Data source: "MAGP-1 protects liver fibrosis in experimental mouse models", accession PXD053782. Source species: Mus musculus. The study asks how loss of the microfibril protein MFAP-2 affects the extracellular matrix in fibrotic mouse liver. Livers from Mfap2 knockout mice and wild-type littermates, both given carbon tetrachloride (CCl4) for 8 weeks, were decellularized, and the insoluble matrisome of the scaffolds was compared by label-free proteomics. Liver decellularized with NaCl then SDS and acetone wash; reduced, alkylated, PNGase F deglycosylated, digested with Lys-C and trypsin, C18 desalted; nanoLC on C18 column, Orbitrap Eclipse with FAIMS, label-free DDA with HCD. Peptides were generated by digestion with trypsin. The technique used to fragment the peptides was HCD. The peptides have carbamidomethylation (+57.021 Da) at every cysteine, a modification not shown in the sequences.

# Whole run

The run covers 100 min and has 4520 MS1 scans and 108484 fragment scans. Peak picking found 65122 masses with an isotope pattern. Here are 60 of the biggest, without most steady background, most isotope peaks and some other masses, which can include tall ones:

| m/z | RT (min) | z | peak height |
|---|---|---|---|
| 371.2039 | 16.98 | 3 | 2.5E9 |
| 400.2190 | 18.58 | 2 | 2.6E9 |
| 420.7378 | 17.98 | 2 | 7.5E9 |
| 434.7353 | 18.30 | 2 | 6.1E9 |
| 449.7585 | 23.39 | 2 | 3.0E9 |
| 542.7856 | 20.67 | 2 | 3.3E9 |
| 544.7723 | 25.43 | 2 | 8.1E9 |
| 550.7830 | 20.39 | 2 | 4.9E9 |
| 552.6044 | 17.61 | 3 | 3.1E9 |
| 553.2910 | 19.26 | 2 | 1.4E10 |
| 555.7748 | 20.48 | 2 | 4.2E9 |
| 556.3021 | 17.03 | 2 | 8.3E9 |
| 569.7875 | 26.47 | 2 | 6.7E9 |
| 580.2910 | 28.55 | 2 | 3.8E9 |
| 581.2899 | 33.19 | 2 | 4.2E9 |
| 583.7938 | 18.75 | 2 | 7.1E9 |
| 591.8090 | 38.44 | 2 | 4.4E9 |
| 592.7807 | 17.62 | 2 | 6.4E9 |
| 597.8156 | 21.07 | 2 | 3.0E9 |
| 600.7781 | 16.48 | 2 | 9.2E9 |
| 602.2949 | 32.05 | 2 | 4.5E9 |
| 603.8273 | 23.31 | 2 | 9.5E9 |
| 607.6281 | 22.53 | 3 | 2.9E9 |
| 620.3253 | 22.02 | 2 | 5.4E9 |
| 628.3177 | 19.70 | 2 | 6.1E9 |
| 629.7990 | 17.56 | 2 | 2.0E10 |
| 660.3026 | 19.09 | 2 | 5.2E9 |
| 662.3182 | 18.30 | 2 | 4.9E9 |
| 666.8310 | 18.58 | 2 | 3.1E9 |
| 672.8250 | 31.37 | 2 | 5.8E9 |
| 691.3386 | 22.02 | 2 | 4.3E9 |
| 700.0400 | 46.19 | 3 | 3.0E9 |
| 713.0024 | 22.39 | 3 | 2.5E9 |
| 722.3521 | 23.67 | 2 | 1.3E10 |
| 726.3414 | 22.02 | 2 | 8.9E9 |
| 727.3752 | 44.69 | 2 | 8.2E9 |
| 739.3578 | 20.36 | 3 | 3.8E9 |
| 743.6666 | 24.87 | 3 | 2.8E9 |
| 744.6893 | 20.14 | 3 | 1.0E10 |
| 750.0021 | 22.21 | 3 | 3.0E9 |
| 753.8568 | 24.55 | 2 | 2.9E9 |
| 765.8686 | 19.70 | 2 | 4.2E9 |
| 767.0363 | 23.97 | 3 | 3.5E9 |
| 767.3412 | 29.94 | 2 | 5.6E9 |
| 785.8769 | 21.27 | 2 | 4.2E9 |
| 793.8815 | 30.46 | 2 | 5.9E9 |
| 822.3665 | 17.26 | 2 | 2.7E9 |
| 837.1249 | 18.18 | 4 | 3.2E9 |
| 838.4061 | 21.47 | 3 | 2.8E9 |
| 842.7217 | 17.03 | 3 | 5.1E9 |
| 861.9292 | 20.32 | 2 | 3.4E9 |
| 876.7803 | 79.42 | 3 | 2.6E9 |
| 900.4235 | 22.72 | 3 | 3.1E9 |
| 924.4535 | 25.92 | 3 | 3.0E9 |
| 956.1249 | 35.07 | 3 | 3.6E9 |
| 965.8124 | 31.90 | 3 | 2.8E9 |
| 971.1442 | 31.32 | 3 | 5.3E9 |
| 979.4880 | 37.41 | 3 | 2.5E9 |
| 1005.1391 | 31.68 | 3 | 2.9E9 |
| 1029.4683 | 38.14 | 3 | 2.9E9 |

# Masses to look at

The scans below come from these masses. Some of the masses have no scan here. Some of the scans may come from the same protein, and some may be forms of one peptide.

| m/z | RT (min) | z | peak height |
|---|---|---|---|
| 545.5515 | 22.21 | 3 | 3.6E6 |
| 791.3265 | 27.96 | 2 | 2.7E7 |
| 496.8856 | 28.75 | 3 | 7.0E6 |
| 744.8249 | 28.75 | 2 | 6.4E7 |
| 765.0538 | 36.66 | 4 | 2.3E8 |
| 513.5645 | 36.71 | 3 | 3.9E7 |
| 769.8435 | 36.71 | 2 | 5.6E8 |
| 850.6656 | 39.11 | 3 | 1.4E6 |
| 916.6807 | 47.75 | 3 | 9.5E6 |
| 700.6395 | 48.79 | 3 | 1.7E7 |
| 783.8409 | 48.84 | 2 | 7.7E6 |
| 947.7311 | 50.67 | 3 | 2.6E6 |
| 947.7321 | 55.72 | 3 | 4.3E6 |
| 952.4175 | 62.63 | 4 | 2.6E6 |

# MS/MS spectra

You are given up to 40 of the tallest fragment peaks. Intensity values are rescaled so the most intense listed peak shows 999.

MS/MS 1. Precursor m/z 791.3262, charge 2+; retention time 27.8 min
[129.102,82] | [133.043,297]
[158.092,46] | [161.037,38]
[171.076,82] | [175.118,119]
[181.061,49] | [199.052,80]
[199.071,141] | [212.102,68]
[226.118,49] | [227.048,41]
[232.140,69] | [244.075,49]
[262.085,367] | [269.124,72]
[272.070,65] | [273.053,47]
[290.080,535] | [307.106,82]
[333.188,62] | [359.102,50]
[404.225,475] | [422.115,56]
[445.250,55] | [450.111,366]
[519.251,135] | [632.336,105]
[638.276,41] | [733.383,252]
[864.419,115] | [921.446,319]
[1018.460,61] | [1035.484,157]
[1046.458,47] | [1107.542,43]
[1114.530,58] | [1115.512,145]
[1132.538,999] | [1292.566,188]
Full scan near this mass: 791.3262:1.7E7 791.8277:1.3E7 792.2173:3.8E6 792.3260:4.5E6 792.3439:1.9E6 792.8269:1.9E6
Best hit: CECPNGMTLDATGR, secure, 99%
Ion assignments:
- 175.118: y1
- 232.140: y2
- 333.188: y3
- 404.225: y4
- 519.251: y5
- 632.336: y6
- 733.383: y7
- 864.419: y8
- 921.446: y9
- 1035.484: y10
- 1132.538: y11
- 1292.566: y12
- 290.080: b2
- 450.111: b3
- 158.092: y1-17
- 1018.460: y10-17
- 1114.530: y11-18
- 1115.512: y11-17
- 638.276: y12-17^2+
- 272.070: b2-18
- 133.043: a1
- 262.085: a2
- 422.115: a3
- 212.102: internal PN
- 269.124: internal PNG

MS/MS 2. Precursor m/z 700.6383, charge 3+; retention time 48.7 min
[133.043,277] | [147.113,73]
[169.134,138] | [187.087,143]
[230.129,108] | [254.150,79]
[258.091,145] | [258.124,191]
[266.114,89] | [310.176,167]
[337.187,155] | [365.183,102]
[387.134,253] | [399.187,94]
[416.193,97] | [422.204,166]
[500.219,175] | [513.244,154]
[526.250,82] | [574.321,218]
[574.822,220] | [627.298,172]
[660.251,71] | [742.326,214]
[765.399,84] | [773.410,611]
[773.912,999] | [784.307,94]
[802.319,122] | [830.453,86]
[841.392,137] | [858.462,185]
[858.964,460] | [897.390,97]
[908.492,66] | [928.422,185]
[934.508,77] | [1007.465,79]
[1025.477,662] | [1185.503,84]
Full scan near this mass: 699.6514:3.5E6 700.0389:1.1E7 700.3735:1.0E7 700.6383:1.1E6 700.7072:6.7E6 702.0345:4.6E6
Best hit: AWGTPCELCPSVN[Deamidated]TSEYK, secure, 99%
Ion assignments:
- 147.113: y1
- 310.176: y2
- 526.250: y4
- 627.298: y5
- 742.326: y6
- 841.392: y7
- 928.422: y8
- 1025.477: y9
- 1185.503: y10
- 258.124: b2
- 416.193: b4
- 513.244: b5
- 802.319: b7
- 1007.465: y9-18
- 784.307: b7-18
- 897.390: b8-18
- 230.129: a2
- 387.134: internal PCE
- 399.187: internal PSVN[Deamidated]
- 500.219: internal PCEL
- 660.251: internal PCELC
- 133.043: imm. C(cam)

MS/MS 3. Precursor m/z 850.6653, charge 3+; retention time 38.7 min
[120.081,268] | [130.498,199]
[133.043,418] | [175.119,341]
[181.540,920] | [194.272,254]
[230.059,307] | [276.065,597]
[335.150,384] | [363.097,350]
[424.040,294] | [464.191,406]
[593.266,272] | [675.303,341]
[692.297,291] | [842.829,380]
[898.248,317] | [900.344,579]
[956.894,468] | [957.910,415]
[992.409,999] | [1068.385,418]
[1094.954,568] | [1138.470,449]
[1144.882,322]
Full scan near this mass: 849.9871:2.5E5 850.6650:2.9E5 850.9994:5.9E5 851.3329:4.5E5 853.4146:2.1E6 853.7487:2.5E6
Best hit: CDSGFALDSEERN[Deamidated]CTDIDECR, probable, 90%
Ion assignments:
- 175.119: y1
- 335.150: y2
- 464.191: y3
- 692.297: y5
- 842.829: y13^2+
- 900.344: y14^2+
- 956.894: y15^2+
- 992.409: y16^2+
- 276.065: b2
- 363.097: b3
- 133.043: a1
- 120.081: imm. F

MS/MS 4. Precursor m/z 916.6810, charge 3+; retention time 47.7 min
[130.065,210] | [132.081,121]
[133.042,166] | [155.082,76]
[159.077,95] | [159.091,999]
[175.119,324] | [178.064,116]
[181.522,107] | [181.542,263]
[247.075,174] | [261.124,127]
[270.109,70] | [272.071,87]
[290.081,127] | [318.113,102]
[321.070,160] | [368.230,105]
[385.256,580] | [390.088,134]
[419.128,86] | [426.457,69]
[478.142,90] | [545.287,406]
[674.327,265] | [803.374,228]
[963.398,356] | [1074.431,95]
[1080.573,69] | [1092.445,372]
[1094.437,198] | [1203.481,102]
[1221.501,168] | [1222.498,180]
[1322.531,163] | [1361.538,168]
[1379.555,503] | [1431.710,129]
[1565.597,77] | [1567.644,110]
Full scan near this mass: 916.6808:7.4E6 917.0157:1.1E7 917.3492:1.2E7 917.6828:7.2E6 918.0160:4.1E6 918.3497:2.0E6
Best hit: MDACCCSVGAAWGTEECEECPLR, secure, 99%
Ion assignments:
- 175.119: y1
- 385.256: y3
- 545.287: y4
- 674.327: y5
- 803.374: y6
- 963.398: y7
- 1092.445: y8
- 1221.501: y9
- 1322.531: y10
- 1379.555: y11
- 247.075: b2
- 318.113: b3
- 478.142: b4
- 368.230: y3-17
- 1074.431: y8-18
- 1203.481: y9-18
- 1361.538: y11-18
- 159.077: internal GT
- 272.071: internal EC-18
- 290.081: internal EC
- 321.070: internal CC
- 133.042: imm. C(cam)
- 159.091: imm. W
- 1222.498: y9 isotope

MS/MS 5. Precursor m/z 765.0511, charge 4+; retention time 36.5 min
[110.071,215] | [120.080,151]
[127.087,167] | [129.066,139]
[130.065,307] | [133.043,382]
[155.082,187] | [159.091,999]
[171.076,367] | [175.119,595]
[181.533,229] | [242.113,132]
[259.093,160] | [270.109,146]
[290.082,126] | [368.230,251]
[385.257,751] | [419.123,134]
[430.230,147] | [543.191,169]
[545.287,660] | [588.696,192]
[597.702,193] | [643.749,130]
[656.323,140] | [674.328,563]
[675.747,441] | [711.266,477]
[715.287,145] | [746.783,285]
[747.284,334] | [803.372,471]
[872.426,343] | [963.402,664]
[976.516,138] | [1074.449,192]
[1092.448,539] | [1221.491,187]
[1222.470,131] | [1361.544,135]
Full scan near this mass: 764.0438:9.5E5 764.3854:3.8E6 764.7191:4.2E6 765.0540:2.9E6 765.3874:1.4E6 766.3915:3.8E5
Relative to scan 4, this peptide measures about 309.15 Da heavier. Shared peaks include scan 4's y1, y3, y4, y5, y6, y7, y8 and y9.
Best hit: HRM[Oxidation]DACCCSVGAAWGTEECEECPLR, secure, 99%
Ion assignments:
- 175.119: y1
- 385.257: y3
- 545.287: y4
- 674.328: y5
- 803.372: y6
- 963.402: y7
- 1092.448: y8
- 1221.491: y9
- 597.702: b9^2+
- 675.747: b11^2+
- 711.266: b12^2+
- 746.783: b13^2+
- 368.230: y3-17
- 656.323: y5-18
- 1074.449: y8-18
- 1361.544: y11-18
- 270.109: b4-17^2+
- 588.696: b9-18^2+
- 129.066: internal GA
- 259.093: internal EE
- 290.082: internal EC
- 419.123: internal EEC
- 110.071: imm. H
- 133.043: imm. C(cam)
- 159.091: imm. W
- 747.284: b13^2+ isotope

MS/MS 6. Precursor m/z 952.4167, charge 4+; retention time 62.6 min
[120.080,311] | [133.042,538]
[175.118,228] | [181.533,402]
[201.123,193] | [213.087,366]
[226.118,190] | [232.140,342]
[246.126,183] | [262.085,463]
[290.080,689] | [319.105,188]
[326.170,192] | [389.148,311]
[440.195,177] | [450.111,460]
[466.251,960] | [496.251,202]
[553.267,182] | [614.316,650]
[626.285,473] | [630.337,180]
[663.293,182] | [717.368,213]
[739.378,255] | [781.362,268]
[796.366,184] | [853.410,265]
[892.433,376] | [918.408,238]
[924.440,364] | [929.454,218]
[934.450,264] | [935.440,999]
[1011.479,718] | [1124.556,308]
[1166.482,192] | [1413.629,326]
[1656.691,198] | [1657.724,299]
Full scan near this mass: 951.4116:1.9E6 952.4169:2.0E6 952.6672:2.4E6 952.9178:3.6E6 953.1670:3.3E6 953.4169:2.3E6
Best hit: CECPPGHQLSPNISACIDIN[Deamidated]ECELSANLCPHGR, uncertain, 55%; CECPPGHQLSPN[Deamidated]ISACIDINECELSANLCPHGR, outside chance, 35%
Ion assignments for the leading candidate:
- 175.118: y1
- 232.140: y2
- 466.251: y4
- 626.285: y5
- 739.378: y6
- 853.410: y7
- 924.440: y8
- 1011.479: y9
- 1124.556: y10
- 1413.629: y12
- 1657.724: y14
- 290.080: b2
- 450.111: b3
- 1166.482: b10
- 133.042: a1
- 262.085: a2
- 201.123: internal LS
- 319.105: internal SAC
- 389.148: internal CID
- 630.337: internal PPGHQL

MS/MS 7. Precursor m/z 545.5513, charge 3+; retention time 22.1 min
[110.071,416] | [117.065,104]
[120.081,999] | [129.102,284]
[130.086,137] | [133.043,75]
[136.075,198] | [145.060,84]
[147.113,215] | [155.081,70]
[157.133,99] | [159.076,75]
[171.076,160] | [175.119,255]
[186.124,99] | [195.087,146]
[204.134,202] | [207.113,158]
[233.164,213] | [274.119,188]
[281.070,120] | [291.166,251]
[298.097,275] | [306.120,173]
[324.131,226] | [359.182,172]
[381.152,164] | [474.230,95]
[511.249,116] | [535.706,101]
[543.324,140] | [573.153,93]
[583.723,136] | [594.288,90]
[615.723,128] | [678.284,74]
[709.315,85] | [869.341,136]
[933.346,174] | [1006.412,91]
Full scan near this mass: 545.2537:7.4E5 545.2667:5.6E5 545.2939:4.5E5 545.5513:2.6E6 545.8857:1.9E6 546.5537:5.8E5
Best hit: GSFICHCDM[Oxidation]GYSGK, secure, 99%
Ion assignments:
- 147.113: y1
- 204.134: y2
- 291.166: y3
- 511.249: y5
- 933.346: y8
- 535.706: y9^2+
- 615.723: y10^2+
- 145.060: b2
- 129.102: y1-18
- 130.086: y1-17
- 186.124: y2-18
- 594.288: y6-64
- 709.315: y7-64
- 869.341: y8-64
- 583.723: y10-64^2+
- 274.119: b3-18
- 117.065: a2
- 298.097: internal CH
- 573.153: internal CHCD
- 110.071: imm. H
- 120.081: imm. F
- 133.043: imm. C(cam)
- 136.075: imm. Y

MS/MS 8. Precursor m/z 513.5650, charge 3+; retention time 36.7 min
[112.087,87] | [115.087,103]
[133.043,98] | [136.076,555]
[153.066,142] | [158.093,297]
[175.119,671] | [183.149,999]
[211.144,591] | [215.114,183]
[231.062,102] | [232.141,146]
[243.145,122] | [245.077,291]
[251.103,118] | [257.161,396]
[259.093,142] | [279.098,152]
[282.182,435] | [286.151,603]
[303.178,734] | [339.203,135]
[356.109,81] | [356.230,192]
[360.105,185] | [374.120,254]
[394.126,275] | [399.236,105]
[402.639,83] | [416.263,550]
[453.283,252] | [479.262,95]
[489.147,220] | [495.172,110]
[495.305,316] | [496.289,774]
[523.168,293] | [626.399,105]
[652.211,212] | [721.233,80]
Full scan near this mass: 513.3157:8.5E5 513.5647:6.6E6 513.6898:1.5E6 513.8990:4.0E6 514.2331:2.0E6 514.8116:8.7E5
Best hit: YDDEECTLPIAGR, secure, 99%
Ion assignments:
- 175.119: y1
- 232.141: y2
- 303.178: y3
- 416.263: y4
- 257.161: y5^2+
- 626.399: y6
- 279.098: b2
- 394.126: b3
- 523.168: b4
- 652.211: b5
- 158.093: y1-17
- 215.114: y2-17
- 286.151: y3-17
- 399.236: y4-17
- 496.289: y5-17
- 251.103: a2
- 495.172: a4
- 183.149: internal LP-28
- 211.144: internal LP
- 231.062: internal DD
- 245.077: internal DE
- 259.093: internal EE
- 282.182: internal PIA
- 339.203: internal PIAG
- 356.109: internal DEE-18
- 360.105: internal DDE
- 374.120: internal DEE
- 489.147: internal DDEE
- 112.087: imm. R-17
- 133.043: imm. C(cam)
- 136.076: imm. Y

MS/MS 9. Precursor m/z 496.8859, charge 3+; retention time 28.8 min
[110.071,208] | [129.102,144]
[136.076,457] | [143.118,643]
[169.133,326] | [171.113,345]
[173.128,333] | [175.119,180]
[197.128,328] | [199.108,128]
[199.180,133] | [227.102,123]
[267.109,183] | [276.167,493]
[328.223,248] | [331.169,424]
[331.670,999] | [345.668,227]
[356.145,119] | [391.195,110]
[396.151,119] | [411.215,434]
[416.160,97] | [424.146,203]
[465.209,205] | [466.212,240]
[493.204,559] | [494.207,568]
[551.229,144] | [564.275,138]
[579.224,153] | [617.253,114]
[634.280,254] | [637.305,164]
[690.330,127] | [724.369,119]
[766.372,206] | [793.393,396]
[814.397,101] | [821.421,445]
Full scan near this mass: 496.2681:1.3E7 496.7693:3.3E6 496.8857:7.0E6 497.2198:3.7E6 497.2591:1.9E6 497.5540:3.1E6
Best hit: CPTGYYLNEDTR, secure, 99%
Ion assignments:
- 175.119: y1
- 276.167: y2
- 391.195: y3
- 634.280: y5
- 416.160: b4
- 579.224: b5
- 617.253: y5-17
- 551.229: a5
- 136.076: imm. Y

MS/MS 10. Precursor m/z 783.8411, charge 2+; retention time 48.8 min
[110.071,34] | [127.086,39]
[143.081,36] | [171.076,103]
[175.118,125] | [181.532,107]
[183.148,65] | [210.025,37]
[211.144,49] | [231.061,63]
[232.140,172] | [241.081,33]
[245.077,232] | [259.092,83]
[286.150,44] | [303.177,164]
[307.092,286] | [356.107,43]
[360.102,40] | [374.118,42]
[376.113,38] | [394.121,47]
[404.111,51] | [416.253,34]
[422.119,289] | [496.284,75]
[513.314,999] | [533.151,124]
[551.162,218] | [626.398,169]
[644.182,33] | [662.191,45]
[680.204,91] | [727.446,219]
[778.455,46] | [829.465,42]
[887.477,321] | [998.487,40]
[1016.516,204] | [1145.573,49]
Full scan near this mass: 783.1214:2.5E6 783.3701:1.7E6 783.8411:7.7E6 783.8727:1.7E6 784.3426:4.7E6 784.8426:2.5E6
Compared with scan 8, this peptide measures about 27.99 Da heavier. Shared peaks include that scan's y1, y2, y3 and y6. Shifted by that mass: scan 8's b2 to 307.092, b3 to 422.119, b4 to 551.162, b5 to 680.204.
Best hit: [Formyl]-YDDEECTLPIAGR, probable, 85%
Ion assignments:
- 175.118: y1
- 232.140: y2
- 303.177: y3
- 513.314: y5
- 626.398: y6
- 727.446: y7
- 887.477: y8
- 1016.516: y9
- 307.092: b2
- 422.119: b3
- 551.162: b4
- 680.204: b5
- 286.150: y3-17
- 496.284: y5-17
- 404.111: b3-18
- 533.151: b4-18
- 662.191: b5-18
- 394.121: a3
- 183.148: internal LP-28
- 211.144: internal LP
- 231.061: internal DD
- 241.081: internal EE-18
- 245.077: internal DE
- 259.092: internal EE
- 356.107: internal DEE-18
- 360.102: internal DDE
- 374.118: internal DEE

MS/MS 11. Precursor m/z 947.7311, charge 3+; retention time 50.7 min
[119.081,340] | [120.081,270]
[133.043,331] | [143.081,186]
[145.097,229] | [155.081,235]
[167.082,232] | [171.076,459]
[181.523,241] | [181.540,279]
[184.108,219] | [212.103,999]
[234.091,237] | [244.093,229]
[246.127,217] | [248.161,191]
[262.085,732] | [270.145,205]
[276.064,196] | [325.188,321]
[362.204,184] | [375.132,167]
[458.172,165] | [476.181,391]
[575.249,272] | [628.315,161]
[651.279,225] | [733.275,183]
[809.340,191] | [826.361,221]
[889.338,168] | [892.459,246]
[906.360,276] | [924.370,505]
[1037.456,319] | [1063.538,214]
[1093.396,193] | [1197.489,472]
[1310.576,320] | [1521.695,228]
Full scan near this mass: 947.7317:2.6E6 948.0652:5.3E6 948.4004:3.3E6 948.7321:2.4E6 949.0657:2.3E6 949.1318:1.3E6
Best hit: TCVDVNECDLNPNICLS[Formyl]GTCENTK, probable, 90%
Ion assignments:
- 248.161: y2
- 362.204: y3
- 246.127: y4^2+
- 651.279: y5
- 809.340: y7
- 924.370: y8
- 1037.456: y9
- 1197.489: y10
- 1310.576: y11
- 262.085: b2
- 476.181: b4
- 575.249: b5
- 1093.396: b9
- 906.360: y8-18
- 458.172: b4-18
- 234.091: a2
- 184.108: internal NP-28
- 212.103: internal NP
- 244.093: internal NE
- 276.064: internal CD
- 325.188: internal LNP
- 375.132: internal CVD
- 133.043: imm. C(cam)

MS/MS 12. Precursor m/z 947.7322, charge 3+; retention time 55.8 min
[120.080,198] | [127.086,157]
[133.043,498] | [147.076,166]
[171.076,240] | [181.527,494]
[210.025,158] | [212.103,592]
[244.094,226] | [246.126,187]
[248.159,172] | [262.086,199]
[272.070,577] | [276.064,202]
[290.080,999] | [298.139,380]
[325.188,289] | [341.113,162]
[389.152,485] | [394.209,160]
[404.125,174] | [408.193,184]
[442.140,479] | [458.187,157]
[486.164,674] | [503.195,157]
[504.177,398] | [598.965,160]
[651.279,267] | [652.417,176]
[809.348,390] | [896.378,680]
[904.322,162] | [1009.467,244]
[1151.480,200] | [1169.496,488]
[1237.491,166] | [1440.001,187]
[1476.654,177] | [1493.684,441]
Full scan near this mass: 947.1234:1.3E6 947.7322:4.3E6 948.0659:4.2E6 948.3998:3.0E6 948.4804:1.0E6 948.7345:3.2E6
Best hit: [Formyl]-TCVDVNECDLNPNICLSGTCENTK, uncertain, 40%
Ion assignments:
- 248.159: y2
- 246.126: y4^2+
- 651.279: y5
- 809.348: y7
- 896.378: y8
- 1009.467: y9
- 1169.496: y10
- 1493.684: y13
- 290.080: b2
- 389.152: b3
- 504.177: b4
- 1151.480: y10-18
- 1476.654: y13-17
- 272.070: b2-18
- 486.164: b4-18
- 262.086: a2
- 212.103: internal NP
- 244.094: internal NE
- 276.064: internal CD
- 325.188: internal LNP
- 404.125: internal NEC
- 458.187: internal DVNE
- 503.195: internal VNEC
- 133.043: imm. C(cam)

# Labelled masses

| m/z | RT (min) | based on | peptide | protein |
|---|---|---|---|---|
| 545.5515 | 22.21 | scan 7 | GSFICHCDM[Oxidation]GYSGK | Fbn1 |
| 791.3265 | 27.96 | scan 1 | CECPNGMTLDATGR | Fbn1 |
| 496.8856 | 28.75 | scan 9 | CPTGYYLNEDTR | Fbn1 |
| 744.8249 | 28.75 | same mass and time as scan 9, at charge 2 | CPTGYYLNEDTR | Fbn1 |
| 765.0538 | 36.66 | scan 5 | HRM[Oxidation]DACCCSVGAAWGTEECEECPLR | Fbn1 |
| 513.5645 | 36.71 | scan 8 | YDDEECTLPIAGR | Fbn1 |
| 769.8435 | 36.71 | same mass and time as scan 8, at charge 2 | YDDEECTLPIAGR | Fbn1 |
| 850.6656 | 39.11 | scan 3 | CDSGFALDSEERN[Deamidated]CTDIDECR | Fbn1 |
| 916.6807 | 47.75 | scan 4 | MDACCCSVGAAWGTEECEECPLR | Fbn1 |
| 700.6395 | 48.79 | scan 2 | AWGTPCELCPSVN[Deamidated]TSEYK | Fbn1 |
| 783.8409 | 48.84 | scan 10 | [Formyl]-YDDEECTLPIAGR | Fbn1 |
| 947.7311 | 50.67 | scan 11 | TCVDVNECDLNPNICLS[Formyl]GTCENTK | Fbn1 |
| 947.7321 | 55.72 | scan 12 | [Formyl]-TCVDVNECDLNPNICLSGTCENTK (only a guess) | Fbn1, if the peptide is right |
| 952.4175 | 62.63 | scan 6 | CECPPGHQLSPNISACIDIN[Deamidated]ECELSANLCPHGR (uncertain) | Fbn1 |

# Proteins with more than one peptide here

- Scans 1, 2, 3, 4, 5, 6, 7, 8, 9, 10 and 11: 10 peptides of Fibrillin-1 (Fbn1, Q61554). These scans cover residues 937-950, 964-1001, 1057-1077, 1140-1172, 1279-1316, 1571-1588 and 1635-1646 of its 2873 residues. Scan 12 may belong here too.